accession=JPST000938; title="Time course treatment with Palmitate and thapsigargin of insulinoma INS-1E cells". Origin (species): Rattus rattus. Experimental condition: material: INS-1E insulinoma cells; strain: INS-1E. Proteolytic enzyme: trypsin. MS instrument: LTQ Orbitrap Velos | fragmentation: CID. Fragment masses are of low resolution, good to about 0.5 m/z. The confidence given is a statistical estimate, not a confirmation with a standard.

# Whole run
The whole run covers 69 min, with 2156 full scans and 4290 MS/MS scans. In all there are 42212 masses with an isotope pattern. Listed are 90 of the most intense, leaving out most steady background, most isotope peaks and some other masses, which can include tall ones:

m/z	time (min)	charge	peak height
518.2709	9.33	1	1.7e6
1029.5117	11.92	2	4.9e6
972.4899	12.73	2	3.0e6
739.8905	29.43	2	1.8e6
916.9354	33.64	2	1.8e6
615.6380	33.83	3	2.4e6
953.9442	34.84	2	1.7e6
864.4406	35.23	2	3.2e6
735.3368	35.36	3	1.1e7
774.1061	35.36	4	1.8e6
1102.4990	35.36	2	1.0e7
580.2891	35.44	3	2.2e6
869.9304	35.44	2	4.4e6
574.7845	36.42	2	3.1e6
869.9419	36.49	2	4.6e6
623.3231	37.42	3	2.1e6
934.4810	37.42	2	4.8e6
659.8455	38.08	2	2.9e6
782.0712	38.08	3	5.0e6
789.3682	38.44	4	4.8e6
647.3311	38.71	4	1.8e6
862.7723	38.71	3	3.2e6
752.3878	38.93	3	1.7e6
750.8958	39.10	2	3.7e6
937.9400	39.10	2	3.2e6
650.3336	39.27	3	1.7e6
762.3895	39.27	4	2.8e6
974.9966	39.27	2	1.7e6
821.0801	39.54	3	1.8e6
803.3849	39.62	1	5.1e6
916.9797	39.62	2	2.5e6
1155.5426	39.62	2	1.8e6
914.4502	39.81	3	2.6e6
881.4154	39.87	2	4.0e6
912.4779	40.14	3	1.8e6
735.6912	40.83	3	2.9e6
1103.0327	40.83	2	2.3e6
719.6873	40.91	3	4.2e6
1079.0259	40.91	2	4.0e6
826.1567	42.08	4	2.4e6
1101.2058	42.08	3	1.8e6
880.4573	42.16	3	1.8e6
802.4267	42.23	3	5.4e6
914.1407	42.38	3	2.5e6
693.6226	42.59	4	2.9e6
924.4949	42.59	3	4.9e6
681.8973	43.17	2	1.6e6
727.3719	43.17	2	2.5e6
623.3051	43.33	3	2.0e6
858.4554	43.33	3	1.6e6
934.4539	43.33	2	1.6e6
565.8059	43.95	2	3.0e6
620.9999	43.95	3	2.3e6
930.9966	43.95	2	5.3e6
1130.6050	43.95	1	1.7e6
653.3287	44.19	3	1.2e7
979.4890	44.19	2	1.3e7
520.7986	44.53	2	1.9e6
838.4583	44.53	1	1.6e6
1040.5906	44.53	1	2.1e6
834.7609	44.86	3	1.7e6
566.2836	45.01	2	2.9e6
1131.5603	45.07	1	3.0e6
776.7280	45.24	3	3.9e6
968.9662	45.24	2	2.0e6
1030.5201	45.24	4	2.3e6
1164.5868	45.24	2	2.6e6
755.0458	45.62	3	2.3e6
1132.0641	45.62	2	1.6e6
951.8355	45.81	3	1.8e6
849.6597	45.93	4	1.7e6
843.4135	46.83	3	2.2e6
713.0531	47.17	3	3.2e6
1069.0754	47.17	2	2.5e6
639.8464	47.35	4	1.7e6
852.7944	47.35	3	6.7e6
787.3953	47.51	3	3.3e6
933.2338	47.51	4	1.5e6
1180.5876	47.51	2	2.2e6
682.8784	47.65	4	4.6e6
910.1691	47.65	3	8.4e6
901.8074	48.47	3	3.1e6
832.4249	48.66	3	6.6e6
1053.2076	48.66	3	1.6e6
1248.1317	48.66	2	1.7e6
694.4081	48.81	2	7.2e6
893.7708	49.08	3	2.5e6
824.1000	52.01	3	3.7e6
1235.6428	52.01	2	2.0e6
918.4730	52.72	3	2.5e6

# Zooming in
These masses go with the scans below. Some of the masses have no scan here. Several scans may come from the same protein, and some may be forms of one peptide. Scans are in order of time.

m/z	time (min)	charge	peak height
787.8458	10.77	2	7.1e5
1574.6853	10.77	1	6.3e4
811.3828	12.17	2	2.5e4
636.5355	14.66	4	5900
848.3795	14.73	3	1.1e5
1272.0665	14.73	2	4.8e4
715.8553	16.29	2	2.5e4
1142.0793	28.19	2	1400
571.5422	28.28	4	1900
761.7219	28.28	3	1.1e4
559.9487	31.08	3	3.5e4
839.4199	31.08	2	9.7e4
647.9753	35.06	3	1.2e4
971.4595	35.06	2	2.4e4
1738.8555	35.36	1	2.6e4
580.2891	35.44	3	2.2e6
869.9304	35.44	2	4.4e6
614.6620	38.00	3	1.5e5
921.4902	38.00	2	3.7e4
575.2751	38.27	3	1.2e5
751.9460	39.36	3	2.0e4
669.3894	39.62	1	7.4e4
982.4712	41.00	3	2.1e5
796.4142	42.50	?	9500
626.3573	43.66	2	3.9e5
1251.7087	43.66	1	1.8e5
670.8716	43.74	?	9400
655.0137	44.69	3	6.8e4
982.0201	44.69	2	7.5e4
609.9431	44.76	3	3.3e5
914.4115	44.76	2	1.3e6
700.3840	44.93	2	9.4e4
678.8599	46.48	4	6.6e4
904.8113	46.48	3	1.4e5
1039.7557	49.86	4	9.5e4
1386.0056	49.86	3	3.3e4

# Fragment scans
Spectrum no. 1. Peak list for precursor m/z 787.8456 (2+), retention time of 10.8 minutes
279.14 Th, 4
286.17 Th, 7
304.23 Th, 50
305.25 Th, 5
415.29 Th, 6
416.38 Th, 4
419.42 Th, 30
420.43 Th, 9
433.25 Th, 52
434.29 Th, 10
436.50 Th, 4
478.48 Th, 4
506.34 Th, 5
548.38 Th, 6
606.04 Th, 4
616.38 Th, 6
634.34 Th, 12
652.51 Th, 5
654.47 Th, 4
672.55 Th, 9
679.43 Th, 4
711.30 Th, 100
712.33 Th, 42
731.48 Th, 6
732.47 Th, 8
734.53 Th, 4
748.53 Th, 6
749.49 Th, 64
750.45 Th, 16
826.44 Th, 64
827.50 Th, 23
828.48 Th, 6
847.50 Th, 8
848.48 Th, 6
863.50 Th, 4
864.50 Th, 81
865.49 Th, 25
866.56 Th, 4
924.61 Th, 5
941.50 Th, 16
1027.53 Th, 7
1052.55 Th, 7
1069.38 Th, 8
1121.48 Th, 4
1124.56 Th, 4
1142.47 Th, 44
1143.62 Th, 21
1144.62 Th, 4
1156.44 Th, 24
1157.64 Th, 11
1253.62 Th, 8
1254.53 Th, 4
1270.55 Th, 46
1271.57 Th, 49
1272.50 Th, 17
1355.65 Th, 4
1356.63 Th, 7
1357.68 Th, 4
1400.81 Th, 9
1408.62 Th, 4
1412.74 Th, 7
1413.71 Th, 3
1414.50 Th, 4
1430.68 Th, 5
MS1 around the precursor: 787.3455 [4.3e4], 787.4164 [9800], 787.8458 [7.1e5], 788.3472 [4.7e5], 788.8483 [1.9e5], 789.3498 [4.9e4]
Rank 1: (itraq8)-NSQDDYDEER 99%
Protein: Signal recognition particle subunit SRP72 (rCG_57035, A6JCW4, Rattus norvegicus)
Identified fragments:
* 711.30 = y5
* 864.50 = b5
* 749.49 = b4
* 826.44 = y6
* 433.25 = y3
* 304.23 = y2
* 1271.57 = b8
* 1142.47 = b7
* 712.33 = y5 13C
* 419.42 = b1
* 865.49 = b5 13C
* 1156.44 = y9
* 827.50 = y6 13C
* 1143.62 = b7 13C
* 1272.50 = b8 13C
* 941.50 = y7
* 750.45 = b4 13C
* 634.34 = b3
* 1157.64 = y9 13C
* 434.29 = y3 13C
* 1400.81 = b9
* 420.43 = b1 13C
* 1253.62 = b8-H2O
* 1069.38 = y8
* 847.50 = b5-NH3
* 732.47 = b4-NH3
* 1052.55 = y8-NH3
* 286.17 = y2-H2O
* 1027.53 = b6
* 415.29 = y3-H2O
* 548.38 = y4
* 731.48 = b4-H2O
* 616.38 = b3-H2O
* 506.34 = b2
* 478.48 = a2
* 1124.56 = b7-H2O

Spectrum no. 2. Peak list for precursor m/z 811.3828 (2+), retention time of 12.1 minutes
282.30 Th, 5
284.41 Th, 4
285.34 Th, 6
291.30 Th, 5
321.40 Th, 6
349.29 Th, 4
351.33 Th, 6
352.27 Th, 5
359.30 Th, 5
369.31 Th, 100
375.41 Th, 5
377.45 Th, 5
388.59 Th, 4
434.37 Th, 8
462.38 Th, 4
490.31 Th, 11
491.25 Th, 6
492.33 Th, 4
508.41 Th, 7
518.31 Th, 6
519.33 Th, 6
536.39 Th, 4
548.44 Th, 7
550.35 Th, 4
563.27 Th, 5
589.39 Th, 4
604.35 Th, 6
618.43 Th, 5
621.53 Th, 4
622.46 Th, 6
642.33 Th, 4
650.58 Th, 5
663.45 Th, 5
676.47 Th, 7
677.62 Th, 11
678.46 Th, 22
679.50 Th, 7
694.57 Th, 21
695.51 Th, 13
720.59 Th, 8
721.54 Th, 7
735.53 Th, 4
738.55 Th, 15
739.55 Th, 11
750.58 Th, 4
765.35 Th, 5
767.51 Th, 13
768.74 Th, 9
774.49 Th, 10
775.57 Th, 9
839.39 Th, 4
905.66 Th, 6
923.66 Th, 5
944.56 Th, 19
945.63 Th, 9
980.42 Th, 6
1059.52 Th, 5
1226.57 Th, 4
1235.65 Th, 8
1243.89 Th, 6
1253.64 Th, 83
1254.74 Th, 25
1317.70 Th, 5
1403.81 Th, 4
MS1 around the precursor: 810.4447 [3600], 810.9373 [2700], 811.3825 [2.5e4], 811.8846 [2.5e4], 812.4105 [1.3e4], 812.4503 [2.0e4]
Rank 1: (itraq8)-EEDSSAGTGDPPR 99%
Protein: Ubiquitin carboxyl-terminal hydrolase (Usp5, A6ILL7, Rattus norvegicus)
Identified fragments:
* 369.31 = y3
* 1253.64 = b10
* 1254.74 = b10 13C
* 678.46 = b3
* 944.56 = y10
* 945.63 = y10 13C
* 434.37 = b1
* 1235.65 = b10-H2O
* 679.50 = b3 13C
* 351.33 = y3-H2O
* 980.42 = b7
* 905.66 = b6-H2O
* 923.66 = b6
* 1059.52 = y11
* 765.35 = b4
* 563.27 = b2
* 642.33 = y6

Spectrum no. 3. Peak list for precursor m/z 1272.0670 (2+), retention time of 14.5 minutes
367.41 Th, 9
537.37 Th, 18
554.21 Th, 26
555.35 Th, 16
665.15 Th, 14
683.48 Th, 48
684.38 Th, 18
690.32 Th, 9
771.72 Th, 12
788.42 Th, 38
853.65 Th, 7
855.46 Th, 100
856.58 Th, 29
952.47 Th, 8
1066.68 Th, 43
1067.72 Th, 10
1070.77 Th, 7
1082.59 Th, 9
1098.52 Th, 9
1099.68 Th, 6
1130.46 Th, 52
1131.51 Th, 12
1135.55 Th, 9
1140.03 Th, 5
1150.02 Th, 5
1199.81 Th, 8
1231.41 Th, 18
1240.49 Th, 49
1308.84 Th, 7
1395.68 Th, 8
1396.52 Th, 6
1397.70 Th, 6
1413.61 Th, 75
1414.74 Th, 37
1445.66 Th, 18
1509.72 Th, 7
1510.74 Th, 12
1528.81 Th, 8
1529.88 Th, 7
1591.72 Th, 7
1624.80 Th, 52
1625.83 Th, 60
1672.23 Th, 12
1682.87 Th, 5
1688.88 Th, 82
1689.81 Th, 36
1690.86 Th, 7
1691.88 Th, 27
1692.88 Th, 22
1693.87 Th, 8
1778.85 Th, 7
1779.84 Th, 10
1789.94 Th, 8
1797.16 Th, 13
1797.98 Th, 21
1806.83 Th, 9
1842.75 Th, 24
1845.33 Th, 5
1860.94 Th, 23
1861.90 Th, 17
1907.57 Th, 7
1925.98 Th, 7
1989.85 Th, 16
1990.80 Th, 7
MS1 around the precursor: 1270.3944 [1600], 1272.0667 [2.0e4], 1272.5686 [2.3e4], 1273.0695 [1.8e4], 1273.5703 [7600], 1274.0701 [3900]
Rank 1: (itraq8)-M(ox)REDYDSVEQDGDEPGPQR 90%
Protein: RNA-binding protein 8A (Rbm8a, Q27W01, Rattus norvegicus)
Identified fragments:
* 855.46 = y8
* 1688.88 = b11
* 1413.61 = y13
* 1130.46 = b6
* 683.48 = y6
* 1414.74 = y13 13C
* 1689.81 = b11 13C
* 856.58 = y8 13C
* 1691.88 = y15
* 554.21 = y5
* 1842.75 = b13-H2O
* 1860.94 = b13
* 1692.88 = y15 13C
* 1445.66 = b9
* 684.38 = y6 13C
* 537.37 = y5-NH3
* 1861.90 = b13 13C
* 1989.85 = b14
* 1131.51 = b6 13C
* 1510.74 = y14-H2O
* 1806.83 = y16
* 1098.52 = y10
* 1528.81 = y14
* 1395.68 = y13-H2O
* 1789.94 = y16-NH3
* 952.47 = y9-H2O
* 1990.80 = b14 13C
* 1308.84 = y12-H2O
* 1529.88 = y14 13C
* 1396.52 = y13-H2O 13C
* 1099.68 = y10 13C

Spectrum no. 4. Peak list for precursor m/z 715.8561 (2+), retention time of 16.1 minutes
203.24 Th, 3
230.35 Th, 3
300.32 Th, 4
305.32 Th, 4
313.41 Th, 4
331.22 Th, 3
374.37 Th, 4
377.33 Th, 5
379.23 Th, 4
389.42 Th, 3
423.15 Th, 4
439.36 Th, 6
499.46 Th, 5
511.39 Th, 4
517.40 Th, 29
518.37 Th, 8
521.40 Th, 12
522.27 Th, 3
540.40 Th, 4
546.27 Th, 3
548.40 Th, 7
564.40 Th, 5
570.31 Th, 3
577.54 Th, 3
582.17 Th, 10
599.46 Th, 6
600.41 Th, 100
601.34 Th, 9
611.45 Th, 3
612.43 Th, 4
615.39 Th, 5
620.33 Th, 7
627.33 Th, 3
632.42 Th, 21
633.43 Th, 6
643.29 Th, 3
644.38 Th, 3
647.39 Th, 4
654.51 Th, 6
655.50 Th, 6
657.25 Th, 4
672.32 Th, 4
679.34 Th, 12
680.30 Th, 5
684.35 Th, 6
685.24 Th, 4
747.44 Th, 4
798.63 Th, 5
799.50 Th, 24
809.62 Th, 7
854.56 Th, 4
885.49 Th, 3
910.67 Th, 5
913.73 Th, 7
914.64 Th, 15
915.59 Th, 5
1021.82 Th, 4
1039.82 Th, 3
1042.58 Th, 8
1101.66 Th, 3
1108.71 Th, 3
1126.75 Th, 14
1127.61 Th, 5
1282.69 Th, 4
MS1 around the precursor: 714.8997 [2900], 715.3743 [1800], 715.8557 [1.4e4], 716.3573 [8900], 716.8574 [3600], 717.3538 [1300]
Rank 1: (itraq8)-SEYN(deam)DQLTR 99%
Protein: Carnitine O-palmitoyltransferase 2, mitochondrial (Cpt2, P18886, Rattus norvegicus)
Identified fragments:
* 517.40 = y4
* 799.50 = b4
* 632.42 = y5
* 914.64 = b5
* 521.40 = b2
* 518.37 = y4 13C
* 1042.58 = b6
* 684.35 = b3
* 633.43 = y5 13C
* 910.67 = y7
* 915.59 = b5 13C
* 615.39 = y5-NH3
* 499.46 = y4-H2O
* 747.44 = y6
* 374.37 = y6(2+)
* 389.42 = y3
* 522.27 = b2 13C

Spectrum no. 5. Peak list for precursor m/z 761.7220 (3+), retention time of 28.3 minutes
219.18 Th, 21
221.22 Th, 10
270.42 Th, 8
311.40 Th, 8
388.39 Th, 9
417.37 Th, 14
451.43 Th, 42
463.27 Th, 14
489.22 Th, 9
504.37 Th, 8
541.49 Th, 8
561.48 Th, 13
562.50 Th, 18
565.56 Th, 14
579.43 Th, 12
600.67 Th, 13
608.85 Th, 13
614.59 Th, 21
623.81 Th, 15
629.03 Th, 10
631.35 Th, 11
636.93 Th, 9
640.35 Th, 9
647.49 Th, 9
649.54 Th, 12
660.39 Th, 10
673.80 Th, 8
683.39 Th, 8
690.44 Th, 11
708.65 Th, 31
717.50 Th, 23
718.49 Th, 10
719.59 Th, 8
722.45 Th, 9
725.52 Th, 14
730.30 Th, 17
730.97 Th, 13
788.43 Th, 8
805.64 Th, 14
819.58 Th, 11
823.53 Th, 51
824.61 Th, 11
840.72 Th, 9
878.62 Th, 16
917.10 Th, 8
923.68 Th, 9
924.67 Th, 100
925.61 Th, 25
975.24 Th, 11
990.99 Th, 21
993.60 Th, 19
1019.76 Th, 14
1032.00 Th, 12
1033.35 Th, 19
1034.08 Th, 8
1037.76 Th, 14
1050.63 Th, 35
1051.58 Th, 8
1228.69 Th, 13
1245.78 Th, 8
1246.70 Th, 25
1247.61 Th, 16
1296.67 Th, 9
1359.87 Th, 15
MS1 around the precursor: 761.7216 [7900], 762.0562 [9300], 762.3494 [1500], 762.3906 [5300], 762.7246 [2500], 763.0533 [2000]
Rank 1: (itraq8)-SAGEDNDGPVLTDEQK(itraq8) 99%
Protein: ADP-ribosylation factor-like protein 6-interacting protein 4 (Arl6ip4, Q4V8I5, Rattus norvegicus)
Identified fragments:
* 924.67 = y5
* 823.53 = y4
* 451.43 = y1
* 1050.63 = b8
* 708.65 = y3
* 1246.70 = b10
* 925.61 = y5 13C
* 993.60 = b7
* 562.50 = y2-NH3
* 878.62 = b6
* 1247.61 = b10 13C
* 1359.87 = b11
* 565.56 = b9-H2O(2+)
* 1019.76 = y6-H2O
* 1037.76 = y6
* 730.97 = b12(2+)
* 1228.69 = b10-H2O
* 561.48 = y2-H2O
* 579.43 = y2
* 649.54 = b4
* 824.61 = y4 13C
* 1051.58 = b8 13C
* 788.43 = b13(2+)
* 917.10 = b15(2+)

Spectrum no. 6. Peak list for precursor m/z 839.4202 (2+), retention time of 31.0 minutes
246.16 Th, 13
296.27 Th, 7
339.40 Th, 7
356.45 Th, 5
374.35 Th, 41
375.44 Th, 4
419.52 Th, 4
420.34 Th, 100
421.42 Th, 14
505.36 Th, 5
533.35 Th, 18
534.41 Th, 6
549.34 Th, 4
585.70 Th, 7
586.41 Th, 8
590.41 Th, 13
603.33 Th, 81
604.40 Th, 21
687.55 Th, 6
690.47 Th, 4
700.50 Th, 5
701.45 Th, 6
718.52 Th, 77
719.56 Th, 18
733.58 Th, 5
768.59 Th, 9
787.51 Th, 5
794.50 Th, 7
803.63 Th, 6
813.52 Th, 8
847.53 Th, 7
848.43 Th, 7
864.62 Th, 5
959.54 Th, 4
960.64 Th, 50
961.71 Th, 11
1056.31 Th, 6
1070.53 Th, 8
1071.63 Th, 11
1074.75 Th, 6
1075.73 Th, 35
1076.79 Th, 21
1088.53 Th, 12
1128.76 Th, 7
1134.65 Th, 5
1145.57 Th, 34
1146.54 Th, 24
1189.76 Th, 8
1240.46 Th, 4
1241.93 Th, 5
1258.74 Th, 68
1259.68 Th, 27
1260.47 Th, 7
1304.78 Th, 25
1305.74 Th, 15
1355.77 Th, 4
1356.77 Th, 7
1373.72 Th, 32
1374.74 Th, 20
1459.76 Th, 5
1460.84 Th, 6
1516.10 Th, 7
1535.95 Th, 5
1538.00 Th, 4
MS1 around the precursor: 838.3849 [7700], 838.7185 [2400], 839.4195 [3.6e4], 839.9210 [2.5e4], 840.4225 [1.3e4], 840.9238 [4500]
Rank 1: (itraq8)-DLGQIEDNDQAR 99%
Protein: Disco-interacting protein 2 homolog C (Dip2c, D3ZZB0, Rattus norvegicus)
Identified fragments:
* 420.34 = b1
* 603.33 = y5
* 718.52 = b4 or y6
* 1258.74 = y11
* 960.64 = y8 or b6
* 374.35 = y3
* 1075.73 = b7
* 1145.57 = y10
* 1259.68 = y11 13C
* 1304.78 = b9
* 1146.54 = y10 13C
* 1076.79 = b7 13C
* 604.40 = y5 13C
* 533.35 = b2
* 1305.74 = b9 13C
* 421.42 = b1 13C
* 246.16 = y2
* 590.41 = b3
* 1088.53 = y9
* 1071.63 = y9-NH3
* 1070.53 = y9-H2O
* 586.41 = y5-NH3
* 813.52 = b5-H2O
* 1189.76 = b8
* 847.53 = y7
* 803.63 = a5
* 534.41 = b2 13C
* 505.36 = a2
* 356.45 = y3-H2O
* 375.44 = y3 13C
* 690.47 = a4

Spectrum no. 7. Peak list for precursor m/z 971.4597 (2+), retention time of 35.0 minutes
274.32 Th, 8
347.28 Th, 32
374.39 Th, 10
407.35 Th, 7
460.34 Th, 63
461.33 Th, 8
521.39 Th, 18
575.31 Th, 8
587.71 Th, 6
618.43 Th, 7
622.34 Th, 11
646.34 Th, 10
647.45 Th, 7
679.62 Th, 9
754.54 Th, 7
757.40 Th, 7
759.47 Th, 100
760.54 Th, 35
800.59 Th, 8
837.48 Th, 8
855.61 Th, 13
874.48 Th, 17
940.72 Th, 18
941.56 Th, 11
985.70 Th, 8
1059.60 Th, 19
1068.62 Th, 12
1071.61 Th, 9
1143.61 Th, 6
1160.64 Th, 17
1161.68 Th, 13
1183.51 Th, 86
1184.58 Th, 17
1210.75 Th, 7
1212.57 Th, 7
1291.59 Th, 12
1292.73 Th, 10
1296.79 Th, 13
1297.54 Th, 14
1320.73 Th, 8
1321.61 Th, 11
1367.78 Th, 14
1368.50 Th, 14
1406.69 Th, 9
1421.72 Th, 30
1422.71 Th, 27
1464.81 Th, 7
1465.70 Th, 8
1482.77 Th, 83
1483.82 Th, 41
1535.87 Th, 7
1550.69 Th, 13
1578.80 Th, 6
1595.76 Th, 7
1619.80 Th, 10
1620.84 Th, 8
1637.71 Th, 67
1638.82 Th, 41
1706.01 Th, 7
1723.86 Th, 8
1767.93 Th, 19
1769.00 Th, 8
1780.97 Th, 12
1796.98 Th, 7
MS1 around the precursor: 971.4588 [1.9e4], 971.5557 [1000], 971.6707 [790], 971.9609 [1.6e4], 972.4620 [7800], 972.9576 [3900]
Rank 1: (itraq8)-SETC(cam)TGQDLADLGDR 99%
Protein: SPARC/osteonectin, cwcv and kazal like domains proteoglycan 2 (Spock2, A0ABK0M3A9, Rattus norvegicus)
Identified fragments:
* 759.47 = y7
* 1183.51 = b8
* 1482.77 = b11
* 460.34 = y4
* 1483.82 = b11 13C
* 760.54 = y7 13C
* 347.28 = y3
* 1421.72 = y13
* 1422.71 = y13 13C
* 1767.93 = b14
* 1059.60 = y10
* 940.72 = b6
* 521.39 = b2
* 1160.64 = y11
* 1184.58 = b8 13C
* 874.48 = y8
* 1367.78 = b10
* 855.61 = a5
* 1161.68 = y11 13C
* 1550.69 = y14
* 1296.79 = b9
* 1068.62 = b7
* 941.56 = b6 13C
* 622.34 = b3
* 646.34 = y6
* 1769.00 = b14 13C
* 1320.73 = y12
* 461.33 = y4 13C
* 575.31 = y5
* 1465.70 = b11-NH3
* 985.70 = y9-NH3
* 1595.76 = b12
* 1464.81 = b11-H2O
* 754.54 = a4
* 1578.80 = b12-NH3
* 1143.61 = y11-NH3

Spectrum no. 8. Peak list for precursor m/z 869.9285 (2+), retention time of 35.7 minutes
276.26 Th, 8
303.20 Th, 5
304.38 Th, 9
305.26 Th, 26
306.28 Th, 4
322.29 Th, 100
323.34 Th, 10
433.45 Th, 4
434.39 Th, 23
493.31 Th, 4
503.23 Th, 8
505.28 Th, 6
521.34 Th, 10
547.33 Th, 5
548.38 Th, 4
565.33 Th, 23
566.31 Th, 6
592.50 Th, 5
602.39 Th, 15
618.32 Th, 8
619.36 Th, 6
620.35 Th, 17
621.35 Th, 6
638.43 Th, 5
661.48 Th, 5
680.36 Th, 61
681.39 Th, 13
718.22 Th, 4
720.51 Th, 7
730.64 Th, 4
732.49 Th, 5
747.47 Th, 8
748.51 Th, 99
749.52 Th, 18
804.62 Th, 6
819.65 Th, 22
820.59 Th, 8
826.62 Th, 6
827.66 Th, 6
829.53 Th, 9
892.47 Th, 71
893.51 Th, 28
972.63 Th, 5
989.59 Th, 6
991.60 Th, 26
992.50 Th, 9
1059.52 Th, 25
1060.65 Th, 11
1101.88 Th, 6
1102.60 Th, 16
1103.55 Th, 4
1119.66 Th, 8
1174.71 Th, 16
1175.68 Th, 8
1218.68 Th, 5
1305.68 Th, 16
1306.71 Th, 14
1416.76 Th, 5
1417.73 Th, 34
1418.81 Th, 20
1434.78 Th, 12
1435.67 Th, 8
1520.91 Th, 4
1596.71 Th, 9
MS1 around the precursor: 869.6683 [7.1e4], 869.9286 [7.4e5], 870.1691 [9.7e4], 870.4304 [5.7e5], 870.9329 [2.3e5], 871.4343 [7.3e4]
Rank 1: (itraq8)-ESVQVPDDQDFR 99%
Protein: StAR-related lipid transfer domain containing 10 (Stard10, Q5BJN1, Rattus norvegicus)
Identified fragments:
* 322.29 = y2
* 748.51 = b4
* 892.47 = y7
* 680.36 = y5
* 1417.73 = b10
* 893.51 = y7 13C
* 305.26 = y2-NH3
* 991.60 = y8
* 1059.52 = b7
* 565.33 = y4
* 434.39 = b1
* 819.65 = a5
* 1418.81 = b10 13C
* 749.52 = b4 13C
* 620.35 = b3
* 1174.71 = b8
* 1305.68 = y11
* 1102.60 = y9-NH3
* 602.39 = b3-H2O
* 1306.71 = y11 13C
* 681.39 = y5 13C
* 1060.65 = b7 13C
* 521.34 = b2
* 829.53 = b5-H2O
* 992.50 = y8 13C
* 1119.66 = y9
* 503.23 = b2-H2O
* 1175.68 = b8 13C
* 720.51 = a4
* 621.35 = b3 13C
* 566.31 = y4 13C
* 592.50 = a3
* 1218.68 = y10
* 547.33 = y4-H2O
* 493.31 = a2
* 1103.55 = y9-NH3 13C

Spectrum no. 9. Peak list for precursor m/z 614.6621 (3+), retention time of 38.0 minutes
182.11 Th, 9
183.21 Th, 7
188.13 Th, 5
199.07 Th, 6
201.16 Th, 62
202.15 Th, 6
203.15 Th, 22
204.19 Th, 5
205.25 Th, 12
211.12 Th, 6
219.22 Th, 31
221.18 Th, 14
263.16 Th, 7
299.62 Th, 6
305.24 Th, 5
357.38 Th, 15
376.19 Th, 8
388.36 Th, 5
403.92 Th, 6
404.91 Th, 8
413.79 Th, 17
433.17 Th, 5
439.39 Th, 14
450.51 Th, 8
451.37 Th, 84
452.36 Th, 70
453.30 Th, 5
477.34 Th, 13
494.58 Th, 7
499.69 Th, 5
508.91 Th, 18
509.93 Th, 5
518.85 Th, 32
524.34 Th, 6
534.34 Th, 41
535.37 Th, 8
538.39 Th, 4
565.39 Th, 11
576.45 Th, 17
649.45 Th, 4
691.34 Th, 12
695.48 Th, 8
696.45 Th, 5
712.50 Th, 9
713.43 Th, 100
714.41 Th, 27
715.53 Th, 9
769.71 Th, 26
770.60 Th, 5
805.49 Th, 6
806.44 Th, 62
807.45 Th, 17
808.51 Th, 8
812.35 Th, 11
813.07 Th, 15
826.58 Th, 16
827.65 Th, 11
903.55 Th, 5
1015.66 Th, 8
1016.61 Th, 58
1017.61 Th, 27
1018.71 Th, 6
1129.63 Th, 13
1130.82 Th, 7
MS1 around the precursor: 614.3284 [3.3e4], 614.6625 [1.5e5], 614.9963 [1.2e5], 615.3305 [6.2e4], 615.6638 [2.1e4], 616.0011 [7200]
Rank 1: (itraq8)-GDVDDPLLDM(ox)K(itraq8) 99%
Protein: KAT8 regulatory NSL complex subunit 3 (Kansl3, Q3KR73, Rattus norvegicus)
Identified fragments:
* 713.43 = y3
* 451.37 = y1
* 806.44 = b5
* 1016.61 = b7
* 518.85 = y6(2+)
* 1017.61 = b7 13C
* 714.41 = y3 13C
* 508.91 = b7(2+)
* 807.45 = b5 13C
* 576.45 = b3 or y7(2+)
* 413.79 = y4(2+)
* 826.58 = y4
* 357.38 = y3(2+)
* 477.34 = b2
* 1129.63 = b8
* 691.34 = b4
* 565.39 = b8(2+)
* 827.65 = y4 13C
* 695.48 = y3-H2O
* 1130.82 = b8 13C
* 403.92 = b5(2+)
* 903.55 = b6

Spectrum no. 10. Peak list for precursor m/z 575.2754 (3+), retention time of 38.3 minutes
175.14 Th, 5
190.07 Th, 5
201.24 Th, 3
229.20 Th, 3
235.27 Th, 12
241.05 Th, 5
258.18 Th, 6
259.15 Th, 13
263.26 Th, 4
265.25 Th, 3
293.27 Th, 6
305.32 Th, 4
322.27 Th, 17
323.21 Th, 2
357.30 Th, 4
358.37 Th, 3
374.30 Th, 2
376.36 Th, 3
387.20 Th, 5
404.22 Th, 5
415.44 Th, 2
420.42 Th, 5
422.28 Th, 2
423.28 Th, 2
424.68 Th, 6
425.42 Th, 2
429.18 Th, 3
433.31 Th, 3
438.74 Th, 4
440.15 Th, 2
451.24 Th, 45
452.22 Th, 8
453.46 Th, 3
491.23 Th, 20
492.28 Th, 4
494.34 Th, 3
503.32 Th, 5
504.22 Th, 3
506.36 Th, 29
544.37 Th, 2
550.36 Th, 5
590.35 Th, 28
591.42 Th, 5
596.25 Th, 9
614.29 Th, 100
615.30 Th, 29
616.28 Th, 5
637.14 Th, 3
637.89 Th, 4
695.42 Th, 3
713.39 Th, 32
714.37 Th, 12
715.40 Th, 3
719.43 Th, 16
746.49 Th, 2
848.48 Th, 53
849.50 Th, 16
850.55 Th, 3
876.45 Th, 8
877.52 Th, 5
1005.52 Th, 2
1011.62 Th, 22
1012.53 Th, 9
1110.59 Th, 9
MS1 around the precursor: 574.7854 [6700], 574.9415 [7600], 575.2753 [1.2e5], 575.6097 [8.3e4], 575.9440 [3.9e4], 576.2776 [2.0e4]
Rank 1: (itraq8)-N(deam)AVEEYVYEM(ox)R 99%
Protein: Heat shock 70 kDa protein 4 (Hspa4, O88600, Rattus norvegicus)
Identified fragments:
* 614.29 = y4
* 848.48 = b5
* 451.24 = y3
* 713.39 = y5
* 506.36 = b6(2+)
* 615.30 = y4 13C
* 590.35 = b3
* 1011.62 = b6
* 491.23 = b2
* 322.27 = y2
* 849.50 = b5 13C
* 719.43 = b4
* 714.37 = y5 13C
* 1110.59 = b7
* 596.25 = y4-H2O
* 1012.53 = b6 13C
* 452.22 = y3 13C
* 876.45 = y6
* 591.42 = b3 13C
* 503.32 = y7(2+)
* 175.14 = y1
* 877.52 = y6 13C
* 420.42 = b1
* 492.28 = b2 13C
* 357.30 = y5(2+)
* 438.74 = y6(2+)
* 433.31 = y3-H2O
* 1005.52 = y7

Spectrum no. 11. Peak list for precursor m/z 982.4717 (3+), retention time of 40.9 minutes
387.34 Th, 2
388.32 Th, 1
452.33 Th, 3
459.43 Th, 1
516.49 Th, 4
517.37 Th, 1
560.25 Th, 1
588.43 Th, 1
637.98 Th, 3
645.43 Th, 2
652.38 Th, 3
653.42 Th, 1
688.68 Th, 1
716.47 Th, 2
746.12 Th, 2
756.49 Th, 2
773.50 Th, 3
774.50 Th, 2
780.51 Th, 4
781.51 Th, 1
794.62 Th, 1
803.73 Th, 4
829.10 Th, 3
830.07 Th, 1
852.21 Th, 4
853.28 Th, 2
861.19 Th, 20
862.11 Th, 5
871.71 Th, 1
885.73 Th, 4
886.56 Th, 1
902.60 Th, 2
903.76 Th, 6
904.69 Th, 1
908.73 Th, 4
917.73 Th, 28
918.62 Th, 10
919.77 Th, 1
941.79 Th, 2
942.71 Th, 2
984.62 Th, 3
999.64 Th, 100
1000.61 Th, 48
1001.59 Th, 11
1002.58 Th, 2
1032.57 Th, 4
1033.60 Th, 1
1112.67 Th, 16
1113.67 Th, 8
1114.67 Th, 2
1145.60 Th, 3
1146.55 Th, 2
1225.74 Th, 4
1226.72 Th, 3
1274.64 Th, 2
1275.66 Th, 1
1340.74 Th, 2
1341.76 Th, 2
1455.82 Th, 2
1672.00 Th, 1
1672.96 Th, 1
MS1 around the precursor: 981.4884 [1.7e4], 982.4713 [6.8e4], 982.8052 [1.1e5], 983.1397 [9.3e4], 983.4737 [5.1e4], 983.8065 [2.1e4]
Rank 1: (itraq8)-M(ox)AEQHDLETDDDLLPEQEEVIR 99%
Protein: Ecm29 proteasome adaptor and scaffold (Ecpas, A0A8I6A123, Rattus norvegicus)
Identified fragments:
* 999.64 = y8
* 1000.61 = y8 13C
* 917.73 = b13(2+)
* 861.19 = b12(2+)
* 1112.67 = y9
* 1113.67 = y9 13C
* 516.49 = y4
* 1225.74 = y10
* 780.51 = b4
* 1032.57 = b6
* 803.73 = b11(2+)
* 908.73 = b13-H2O(2+)
* 652.38 = b3
* 773.50 = y6
* 637.98 = b8(2+)
* 452.33 = b1
* 1145.60 = b7
* 1226.72 = y10 13C
* 746.12 = b10(2+)
* 1274.64 = b8
* 902.60 = y7
* 774.50 = y6 13C
* 1340.74 = y11
* 1455.82 = y12
* 1146.55 = b7 13C
* 1275.66 = b8 13C
* 1033.60 = b6 13C
* 653.42 = b3 13C
* 517.37 = y4 13C
* 781.51 = b4 13C

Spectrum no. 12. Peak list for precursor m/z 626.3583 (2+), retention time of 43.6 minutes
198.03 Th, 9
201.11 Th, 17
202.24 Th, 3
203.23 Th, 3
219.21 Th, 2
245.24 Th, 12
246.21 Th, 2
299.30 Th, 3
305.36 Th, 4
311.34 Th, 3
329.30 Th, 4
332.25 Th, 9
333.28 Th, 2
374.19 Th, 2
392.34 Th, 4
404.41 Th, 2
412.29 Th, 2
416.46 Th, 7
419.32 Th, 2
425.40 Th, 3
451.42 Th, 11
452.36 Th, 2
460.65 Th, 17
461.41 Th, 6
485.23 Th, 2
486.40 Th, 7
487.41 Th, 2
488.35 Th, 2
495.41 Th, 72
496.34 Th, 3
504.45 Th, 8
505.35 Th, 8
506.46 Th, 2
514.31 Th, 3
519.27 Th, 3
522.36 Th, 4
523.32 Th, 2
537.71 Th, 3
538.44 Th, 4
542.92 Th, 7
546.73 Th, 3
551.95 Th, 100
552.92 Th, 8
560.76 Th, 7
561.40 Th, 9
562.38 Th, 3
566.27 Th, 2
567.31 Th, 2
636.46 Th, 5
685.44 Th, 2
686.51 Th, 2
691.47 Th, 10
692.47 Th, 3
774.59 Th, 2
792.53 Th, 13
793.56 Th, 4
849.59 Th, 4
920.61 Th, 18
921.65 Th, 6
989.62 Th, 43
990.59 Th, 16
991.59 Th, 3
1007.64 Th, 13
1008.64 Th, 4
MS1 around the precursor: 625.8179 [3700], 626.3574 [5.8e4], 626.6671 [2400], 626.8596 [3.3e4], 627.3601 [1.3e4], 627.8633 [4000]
Rank 1: (itraq8)-SLDATGASIL 99%
Protein: Glutathione hydrolase 7 (Ggt7, Q99MZ4, Rattus norvegicus)
Identified fragments:
* 989.62 = b8-H2O
* 920.61 = b7
* 990.59 = b8-H2O 13C
* 1007.64 = b8
* 792.53 = b5
* 245.24 = y2
* 691.47 = b4
* 561.40 = y6
* 332.25 = y3
* 505.35 = b2
* 921.65 = b7 13C
* 1008.64 = b8 13C
* 392.34 = b1
* 849.59 = b6
* 793.56 = b5 13C
* 562.38 = y6 13C
* 692.47 = b4 13C
* 506.46 = b2 13C
* 774.59 = b5-H2O

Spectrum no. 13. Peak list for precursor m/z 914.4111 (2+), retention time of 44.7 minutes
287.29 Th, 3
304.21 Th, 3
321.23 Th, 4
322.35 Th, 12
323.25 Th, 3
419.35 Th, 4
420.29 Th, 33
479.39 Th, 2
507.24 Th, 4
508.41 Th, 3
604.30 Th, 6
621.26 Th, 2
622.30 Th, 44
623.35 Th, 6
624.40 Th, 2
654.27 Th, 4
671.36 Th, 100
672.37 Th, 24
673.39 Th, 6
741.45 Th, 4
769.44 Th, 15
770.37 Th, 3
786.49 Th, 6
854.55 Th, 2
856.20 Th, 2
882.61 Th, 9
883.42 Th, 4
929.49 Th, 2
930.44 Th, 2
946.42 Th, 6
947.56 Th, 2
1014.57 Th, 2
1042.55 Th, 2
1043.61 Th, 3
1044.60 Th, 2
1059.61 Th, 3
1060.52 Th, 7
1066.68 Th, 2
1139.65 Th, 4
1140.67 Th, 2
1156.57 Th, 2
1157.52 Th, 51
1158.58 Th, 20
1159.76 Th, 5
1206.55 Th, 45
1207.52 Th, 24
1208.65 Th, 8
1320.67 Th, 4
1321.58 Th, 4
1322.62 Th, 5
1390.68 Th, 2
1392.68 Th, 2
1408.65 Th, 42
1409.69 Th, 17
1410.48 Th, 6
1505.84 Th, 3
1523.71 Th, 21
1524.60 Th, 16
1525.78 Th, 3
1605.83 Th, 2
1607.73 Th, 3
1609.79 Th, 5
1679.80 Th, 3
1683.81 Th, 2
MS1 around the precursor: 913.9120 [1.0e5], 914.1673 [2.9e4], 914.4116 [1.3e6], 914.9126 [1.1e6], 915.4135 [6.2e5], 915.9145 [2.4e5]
Rank 1: (itraq8)-DSDFLC(cam)DYGFER 99%
Protein: Sortilin-related VPS10 domain containing receptor 2 (Sorcs2, D3ZW09, Rattus norvegicus)
Identified fragments:
* 671.36 = y5
* 1157.52 = b7
* 1206.55 = y9
* 622.30 = b3
* 1408.65 = y11
* 420.29 = b1
* 672.37 = y5 13C
* 1207.52 = y9 13C
* 1158.58 = b7 13C
* 1409.69 = y11 13C
* 769.44 = b4
* 882.61 = b5
* 946.42 = y7
* 623.35 = b3 13C
* 604.30 = b3-H2O
* 786.49 = y6
* 741.45 = a4
* 1321.58 = y10
* 1139.65 = b7-H2O
* 1320.67 = b8
* 654.27 = y5-NH3
* 883.42 = b5 13C
* 507.24 = b2
* 304.21 = y2
* 770.37 = b4 13C
* 1059.61 = y8
* 947.56 = y7 13C
* 479.39 = a2
* 854.55 = a5
* 1140.67 = b7-H2O 13C
* 1042.55 = b6
* 1390.68 = y11-H2O
* 1014.57 = a6
* 929.49 = y7-NH3

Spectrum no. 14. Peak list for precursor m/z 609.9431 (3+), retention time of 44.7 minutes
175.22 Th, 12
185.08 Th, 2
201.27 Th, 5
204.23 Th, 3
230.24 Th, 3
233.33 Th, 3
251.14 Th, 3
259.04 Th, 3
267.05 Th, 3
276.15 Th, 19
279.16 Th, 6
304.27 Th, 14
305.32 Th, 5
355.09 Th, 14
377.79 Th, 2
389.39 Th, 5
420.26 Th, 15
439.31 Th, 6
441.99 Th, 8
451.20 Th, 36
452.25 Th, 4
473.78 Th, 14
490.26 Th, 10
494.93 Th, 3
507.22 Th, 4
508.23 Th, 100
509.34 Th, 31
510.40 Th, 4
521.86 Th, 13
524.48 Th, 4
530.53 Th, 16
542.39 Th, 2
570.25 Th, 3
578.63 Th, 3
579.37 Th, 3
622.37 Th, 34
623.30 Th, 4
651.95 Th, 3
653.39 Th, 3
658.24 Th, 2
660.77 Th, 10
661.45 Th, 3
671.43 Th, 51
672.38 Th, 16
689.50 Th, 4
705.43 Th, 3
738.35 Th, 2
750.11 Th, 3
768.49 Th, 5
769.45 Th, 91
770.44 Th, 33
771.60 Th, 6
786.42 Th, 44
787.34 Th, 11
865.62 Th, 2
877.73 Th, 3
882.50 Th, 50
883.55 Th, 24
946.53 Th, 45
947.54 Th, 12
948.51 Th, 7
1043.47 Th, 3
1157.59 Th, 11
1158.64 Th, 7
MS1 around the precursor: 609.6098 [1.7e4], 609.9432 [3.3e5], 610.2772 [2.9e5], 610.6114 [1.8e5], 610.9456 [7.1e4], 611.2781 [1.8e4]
Same neutral mass as scan 13, in a different charge state and at about the same time. The peaks in common include scan 13's b3, b4, b5, b7, y2, y5, y6 and y7.
Rank 1: (itraq8)-DSDFLC(cam)DYGFER 99%
Protein: Sortilin-related VPS10 domain containing receptor 2 (Sorcs2, D3ZW09, Rattus norvegicus)
Identified fragments:
* 508.23 = y4
* 769.45 = b4
* 671.43 = y5
* 882.50 = b5
* 946.53 = y7
* 786.42 = y6
* 451.20 = y3
* 622.37 = b3
* 770.44 = b4 13C
* 509.34 = y4 13C
* 883.55 = b5 13C
* 530.53 = y8(2+)
* 672.38 = y5 13C
* 420.26 = b1
* 473.78 = y7(2+)
* 304.27 = y2
* 521.86 = b6(2+)
* 947.54 = y7 13C
* 175.22 = y1
* 787.34 = y6 13C
* 1157.59 = b7
* 660.77 = b8(2+)
* 441.99 = b5(2+)
* 1158.64 = b7 13C
* 689.50 = b9(2+)
* 452.25 = y3 13C
* 623.30 = b3 13C
* 507.22 = b2
* 653.39 = y5-H2O
* 579.37 = b7(2+)
* 651.95 = b8-H2O(2+)

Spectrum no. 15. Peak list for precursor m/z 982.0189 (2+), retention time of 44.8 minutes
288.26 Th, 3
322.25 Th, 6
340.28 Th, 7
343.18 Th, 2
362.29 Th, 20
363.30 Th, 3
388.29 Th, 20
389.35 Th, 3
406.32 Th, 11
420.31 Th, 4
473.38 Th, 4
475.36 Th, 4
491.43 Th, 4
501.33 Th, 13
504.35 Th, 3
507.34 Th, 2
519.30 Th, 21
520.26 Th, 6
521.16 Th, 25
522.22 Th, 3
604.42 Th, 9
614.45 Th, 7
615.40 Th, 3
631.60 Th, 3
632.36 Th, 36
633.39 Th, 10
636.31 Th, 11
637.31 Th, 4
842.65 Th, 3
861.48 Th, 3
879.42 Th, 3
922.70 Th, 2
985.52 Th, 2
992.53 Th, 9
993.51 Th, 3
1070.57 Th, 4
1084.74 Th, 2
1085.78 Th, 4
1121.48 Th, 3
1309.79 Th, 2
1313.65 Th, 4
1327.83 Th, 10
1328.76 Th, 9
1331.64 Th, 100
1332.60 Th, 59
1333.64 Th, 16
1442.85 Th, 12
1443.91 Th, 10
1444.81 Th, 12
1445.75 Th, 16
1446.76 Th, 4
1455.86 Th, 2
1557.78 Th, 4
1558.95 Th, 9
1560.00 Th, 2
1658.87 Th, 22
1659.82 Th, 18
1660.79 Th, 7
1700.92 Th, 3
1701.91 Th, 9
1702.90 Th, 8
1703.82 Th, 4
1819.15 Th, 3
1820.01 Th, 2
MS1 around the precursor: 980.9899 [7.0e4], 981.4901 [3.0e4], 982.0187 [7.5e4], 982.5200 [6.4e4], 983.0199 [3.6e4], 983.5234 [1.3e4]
Rank 1: (itraq8)-TLLPLELQDDGSDSR 99%
Protein: Vacuolar protein sorting-associated protein 72 homolog (Vps72, F7FDV0, Rattus norvegicus)
Identified fragments:
* 1331.64 = y12
* 1332.60 = y12 13C
* 632.36 = b3
* 521.16 = y5
* 519.30 = b2
* 501.33 = b2-H2O
* 1442.85 = b10
* 1444.81 = y13
* 636.31 = y6
* 406.32 = b1
* 1327.83 = b9
* 633.39 = b3 13C
* 1443.91 = b10 13C
* 1328.76 = b9 13C
* 1701.91 = b13
* 604.42 = a3
* 992.53 = y9
* 1558.95 = a12
* 1702.90 = b13 13C
* 614.45 = b3-H2O
* 520.26 = b2 13C
* 1557.78 = y14
* 491.43 = a2
* 637.31 = y6 13C
* 1313.65 = y12-H2O
* 861.48 = y8-H2O
* 1121.48 = y10
* 879.42 = y8
* 993.51 = y9 13C
* 842.65 = b5
* 522.22 = y5 13C
* 504.35 = y5-NH3
* 1084.74 = b7
* 1309.79 = b9-H2O

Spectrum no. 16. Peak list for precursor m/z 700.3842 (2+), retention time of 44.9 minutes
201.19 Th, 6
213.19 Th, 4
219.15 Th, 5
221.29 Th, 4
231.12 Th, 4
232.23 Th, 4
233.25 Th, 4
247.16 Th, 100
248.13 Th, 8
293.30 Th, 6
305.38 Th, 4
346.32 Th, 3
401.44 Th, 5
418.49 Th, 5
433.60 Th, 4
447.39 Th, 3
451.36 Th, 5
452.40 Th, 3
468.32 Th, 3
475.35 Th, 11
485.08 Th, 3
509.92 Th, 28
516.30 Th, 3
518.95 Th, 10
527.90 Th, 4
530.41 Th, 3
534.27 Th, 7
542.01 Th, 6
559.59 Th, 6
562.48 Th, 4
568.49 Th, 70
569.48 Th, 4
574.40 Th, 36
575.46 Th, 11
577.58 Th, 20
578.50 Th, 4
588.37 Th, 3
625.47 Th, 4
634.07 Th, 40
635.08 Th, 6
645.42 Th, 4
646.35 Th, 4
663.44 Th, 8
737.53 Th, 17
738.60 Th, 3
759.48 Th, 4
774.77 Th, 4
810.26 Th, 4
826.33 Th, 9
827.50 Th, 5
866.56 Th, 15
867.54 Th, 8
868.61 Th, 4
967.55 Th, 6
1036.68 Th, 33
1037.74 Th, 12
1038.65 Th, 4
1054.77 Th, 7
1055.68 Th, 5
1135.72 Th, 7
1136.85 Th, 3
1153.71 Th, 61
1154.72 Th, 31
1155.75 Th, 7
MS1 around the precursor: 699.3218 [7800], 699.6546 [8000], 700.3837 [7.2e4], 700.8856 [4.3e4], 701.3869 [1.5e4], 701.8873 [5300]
Rank 1: (itraq8)-GLVYETSVLD 99%
Protein: Citrate synthase, mitochondrial (Cs, Q8VHF5, Rattus norvegicus)
Identified fragments:
* 247.16 = y2
* 1153.71 = b8
* 574.40 = b3
* 1036.68 = b7-H2O
* 1154.72 = b8 13C
* 737.53 = b4
* 866.56 = b5
* 1037.74 = b7-H2O 13C
* 575.46 = b3 13C
* 475.35 = b2
* 826.33 = y7
* 867.54 = b5 13C
* 663.44 = y6
* 534.27 = y5
* 1135.72 = b8-H2O
* 967.55 = b6
* 827.50 = y7 13C
* 645.42 = y6-H2O
* 1136.85 = b8-H2O 13C
* 516.30 = y5-H2O
* 447.39 = a2
* 738.60 = b4 13C
* 346.32 = y3

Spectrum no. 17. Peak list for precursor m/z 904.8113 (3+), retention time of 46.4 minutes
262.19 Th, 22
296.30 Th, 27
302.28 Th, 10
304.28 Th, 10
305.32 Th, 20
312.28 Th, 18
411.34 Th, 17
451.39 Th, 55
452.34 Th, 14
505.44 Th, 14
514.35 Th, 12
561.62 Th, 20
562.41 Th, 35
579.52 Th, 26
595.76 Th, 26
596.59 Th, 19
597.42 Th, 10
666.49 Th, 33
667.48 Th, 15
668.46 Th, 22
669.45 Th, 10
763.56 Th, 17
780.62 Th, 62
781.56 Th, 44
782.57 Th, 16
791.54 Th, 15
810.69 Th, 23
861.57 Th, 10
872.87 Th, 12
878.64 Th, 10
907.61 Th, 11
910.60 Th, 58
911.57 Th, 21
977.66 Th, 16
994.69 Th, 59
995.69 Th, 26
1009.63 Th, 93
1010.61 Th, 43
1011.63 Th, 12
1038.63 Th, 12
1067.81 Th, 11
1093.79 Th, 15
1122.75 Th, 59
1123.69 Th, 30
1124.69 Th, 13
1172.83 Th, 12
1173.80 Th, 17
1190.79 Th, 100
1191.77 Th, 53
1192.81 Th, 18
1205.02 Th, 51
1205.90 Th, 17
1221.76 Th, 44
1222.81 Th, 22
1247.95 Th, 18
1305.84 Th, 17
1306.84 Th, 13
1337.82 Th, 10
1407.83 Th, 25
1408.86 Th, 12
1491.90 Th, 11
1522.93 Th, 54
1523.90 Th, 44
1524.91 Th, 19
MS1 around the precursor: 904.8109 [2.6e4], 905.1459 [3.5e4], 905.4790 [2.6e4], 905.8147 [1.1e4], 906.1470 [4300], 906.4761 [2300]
Rank 1: (itraq8)-SM(ox)EIEVLVDADPVVDNSQK(itraq8) 99%
Protein: Cytosolic acyl coenzyme A thioester hydrolase (Acot7, Q64559, Rattus norvegicus)
Identified fragments:
* 1190.79 = y8
* 1009.63 = b6
* 780.62 = y4
* 994.69 = y6
* 1122.75 = b7
* 910.60 = b5
* 451.39 = y1
* 1522.93 = b11
* 1191.77 = y8 13C
* 1221.76 = b8
* 1523.90 = b11 13C
* 1010.61 = b6 13C
* 666.49 = y3
* 1123.69 = b7 13C
* 995.69 = y6 13C
* 579.52 = y2
* 1407.83 = b10
* 810.69 = b12(2+)
* 1222.81 = b8 13C
* 668.46 = b3
* 911.57 = b5 13C
* 1173.80 = y8-NH3
* 1305.84 = y9
* 763.56 = b4-H2O or y4-NH3
* 977.66 = y6-NH3
* 667.48 = y3 13C
* 1093.79 = y7
* 452.34 = y1 13C
* 505.44 = b6(2+)
* 1306.84 = y9 13C
* 1408.86 = b10 13C
* 1172.83 = y8-H2O
* 1067.81 = b17(2+)
* 1491.90 = y11
* 669.45 = b3 13C
* 878.64 = y5-NH3

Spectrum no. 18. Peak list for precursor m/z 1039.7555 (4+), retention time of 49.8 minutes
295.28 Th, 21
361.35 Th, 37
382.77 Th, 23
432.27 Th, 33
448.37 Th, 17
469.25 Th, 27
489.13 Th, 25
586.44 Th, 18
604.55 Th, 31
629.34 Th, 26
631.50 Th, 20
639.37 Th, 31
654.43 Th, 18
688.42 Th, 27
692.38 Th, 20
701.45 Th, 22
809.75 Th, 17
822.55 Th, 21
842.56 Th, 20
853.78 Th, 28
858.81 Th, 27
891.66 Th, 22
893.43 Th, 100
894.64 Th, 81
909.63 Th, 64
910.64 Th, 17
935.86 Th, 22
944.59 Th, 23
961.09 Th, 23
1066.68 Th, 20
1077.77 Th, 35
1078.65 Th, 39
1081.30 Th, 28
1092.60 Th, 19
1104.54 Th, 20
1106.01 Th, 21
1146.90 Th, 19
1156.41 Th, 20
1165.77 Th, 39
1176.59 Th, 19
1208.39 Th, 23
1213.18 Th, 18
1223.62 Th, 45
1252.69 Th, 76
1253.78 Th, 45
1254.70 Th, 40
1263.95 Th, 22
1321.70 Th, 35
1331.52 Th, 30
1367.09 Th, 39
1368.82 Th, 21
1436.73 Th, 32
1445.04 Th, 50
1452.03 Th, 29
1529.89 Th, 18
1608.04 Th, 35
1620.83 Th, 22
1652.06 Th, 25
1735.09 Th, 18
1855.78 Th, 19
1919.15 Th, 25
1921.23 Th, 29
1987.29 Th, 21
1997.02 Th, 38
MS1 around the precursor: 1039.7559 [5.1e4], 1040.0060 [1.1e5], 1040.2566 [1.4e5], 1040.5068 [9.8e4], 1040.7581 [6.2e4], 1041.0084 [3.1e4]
Rank 1: (itraq8)-IADAFSPASVDNQLNAQLAAGNPGYNPYVEC(cam)QDSVR 90%
Protein: Lipolysis-stimulated lipoprotein receptor (Lsr, Q9WU74, Rattus norvegicus)
Identified fragments:
* 893.43 = y7
* 1252.69 = y10
* 909.63 = b6
* 1253.78 = y10 13C
* 1997.02 = y18
* 361.35 = y3
* 1077.77 = b8
* 604.55 = y5 or b3
* 1919.15 = b16
* 382.77 = y6(2+)
* 1263.95 = b10
* 891.66 = b6-H2O
* 1620.83 = b13
* 822.55 = b5
* 842.56 = y14(2+)
* 586.44 = b3-H2O or y5-H2O
* 1529.89 = y12
* 910.64 = b6 13C

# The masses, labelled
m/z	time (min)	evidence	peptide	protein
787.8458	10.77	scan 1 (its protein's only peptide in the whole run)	(itraq8)-NSQDDYDEER	Signal recognition particle subunit SRP72 (A6JCW4) (rests on one peptide)
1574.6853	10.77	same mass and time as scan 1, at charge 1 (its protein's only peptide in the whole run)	(itraq8)-NSQDDYDEER	Signal recognition particle subunit SRP72 (A6JCW4) (rests on one peptide)
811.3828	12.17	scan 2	(itraq8)-EEDSSAGTGDPPR	Usp5
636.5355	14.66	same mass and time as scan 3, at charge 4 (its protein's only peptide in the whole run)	(itraq8)-M(ox)REDYDSVEQDGDEPGPQR	Rbm8a (rests on one peptide)
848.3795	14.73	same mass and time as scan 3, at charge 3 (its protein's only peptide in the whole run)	(itraq8)-M(ox)REDYDSVEQDGDEPGPQR	Rbm8a (rests on one peptide)
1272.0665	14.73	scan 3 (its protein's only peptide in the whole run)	(itraq8)-M(ox)REDYDSVEQDGDEPGPQR	Rbm8a (rests on one peptide)
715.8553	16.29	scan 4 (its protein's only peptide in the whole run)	(itraq8)-SEYN(deam)DQLTR	Cpt2 (rests on one peptide)
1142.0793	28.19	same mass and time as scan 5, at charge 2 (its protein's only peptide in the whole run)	(itraq8)-SAGEDNDGPVLTDEQK(itraq8)	Arl6ip4 (rests on one peptide)
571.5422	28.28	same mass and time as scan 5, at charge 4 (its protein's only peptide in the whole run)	(itraq8)-SAGEDNDGPVLTDEQK(itraq8)	Arl6ip4 (rests on one peptide)
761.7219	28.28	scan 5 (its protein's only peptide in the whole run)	(itraq8)-SAGEDNDGPVLTDEQK(itraq8)	Arl6ip4 (rests on one peptide)
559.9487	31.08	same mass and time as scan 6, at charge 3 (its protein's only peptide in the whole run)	(itraq8)-DLGQIEDNDQAR	Dip2c (rests on one peptide)
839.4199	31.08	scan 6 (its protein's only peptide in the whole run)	(itraq8)-DLGQIEDNDQAR	Dip2c (rests on one peptide)
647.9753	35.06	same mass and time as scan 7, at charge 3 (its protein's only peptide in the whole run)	(itraq8)-SETC(cam)TGQDLADLGDR	Spock2 (rests on one peptide)
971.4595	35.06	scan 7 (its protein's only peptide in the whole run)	(itraq8)-SETC(cam)TGQDLADLGDR	Spock2 (rests on one peptide)
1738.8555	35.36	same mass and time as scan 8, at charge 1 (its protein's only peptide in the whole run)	(itraq8)-ESVQVPDDQDFR	Stard10 (rests on one peptide)
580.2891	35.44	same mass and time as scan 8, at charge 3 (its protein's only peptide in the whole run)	(itraq8)-ESVQVPDDQDFR	Stard10 (rests on one peptide)
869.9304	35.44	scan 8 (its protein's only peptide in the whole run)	(itraq8)-ESVQVPDDQDFR	Stard10 (rests on one peptide)
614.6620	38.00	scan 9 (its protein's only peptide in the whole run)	(itraq8)-GDVDDPLLDM(ox)K(itraq8)	Kansl3 (rests on one peptide)
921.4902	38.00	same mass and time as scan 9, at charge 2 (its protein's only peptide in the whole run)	(itraq8)-GDVDDPLLDM(ox)K(itraq8)	Kansl3 (rests on one peptide)
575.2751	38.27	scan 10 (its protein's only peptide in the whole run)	(itraq8)-N(deam)AVEEYVYEM(ox)R	Hspa4 (rests on one peptide)
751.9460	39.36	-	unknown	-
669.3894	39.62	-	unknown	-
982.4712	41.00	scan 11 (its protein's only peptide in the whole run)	(itraq8)-M(ox)AEQHDLETDDDLLPEQEEVIR	Ecpas (rests on one peptide)
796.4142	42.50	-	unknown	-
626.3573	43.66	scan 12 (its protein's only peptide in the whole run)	(itraq8)-SLDATGASIL	Ggt7 (rests on one peptide)
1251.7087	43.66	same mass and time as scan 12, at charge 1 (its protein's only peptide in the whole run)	(itraq8)-SLDATGASIL	Ggt7 (rests on one peptide)
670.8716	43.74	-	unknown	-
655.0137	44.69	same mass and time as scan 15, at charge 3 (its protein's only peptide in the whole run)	(itraq8)-TLLPLELQDDGSDSR	Vps72 (rests on one peptide)
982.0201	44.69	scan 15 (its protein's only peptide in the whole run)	(itraq8)-TLLPLELQDDGSDSR	Vps72 (rests on one peptide)
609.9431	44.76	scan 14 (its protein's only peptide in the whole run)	(itraq8)-DSDFLC(cam)DYGFER	Sorcs2 (rests on one peptide)
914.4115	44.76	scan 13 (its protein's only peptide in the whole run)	(itraq8)-DSDFLC(cam)DYGFER	Sorcs2 (rests on one peptide)
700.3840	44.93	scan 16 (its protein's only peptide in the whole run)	(itraq8)-GLVYETSVLD	Cs (rests on one peptide)
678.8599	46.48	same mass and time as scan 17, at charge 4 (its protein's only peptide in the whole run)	(itraq8)-SM(ox)EIEVLVDADPVVDNSQK(itraq8)	Acot7 (rests on one peptide)
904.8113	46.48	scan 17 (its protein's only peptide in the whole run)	(itraq8)-SM(ox)EIEVLVDADPVVDNSQK(itraq8)	Acot7 (rests on one peptide)
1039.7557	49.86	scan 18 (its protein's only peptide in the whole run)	(itraq8)-IADAFSPASVDNQLNAQLAAGNPGYNPYVEC(cam)QDSVR	Lsr (rests on one peptide)
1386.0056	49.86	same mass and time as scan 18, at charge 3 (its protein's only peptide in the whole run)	(itraq8)-IADAFSPASVDNQLNAQLAAGNPGYNPYVEC(cam)QDSVR	Lsr (rests on one peptide)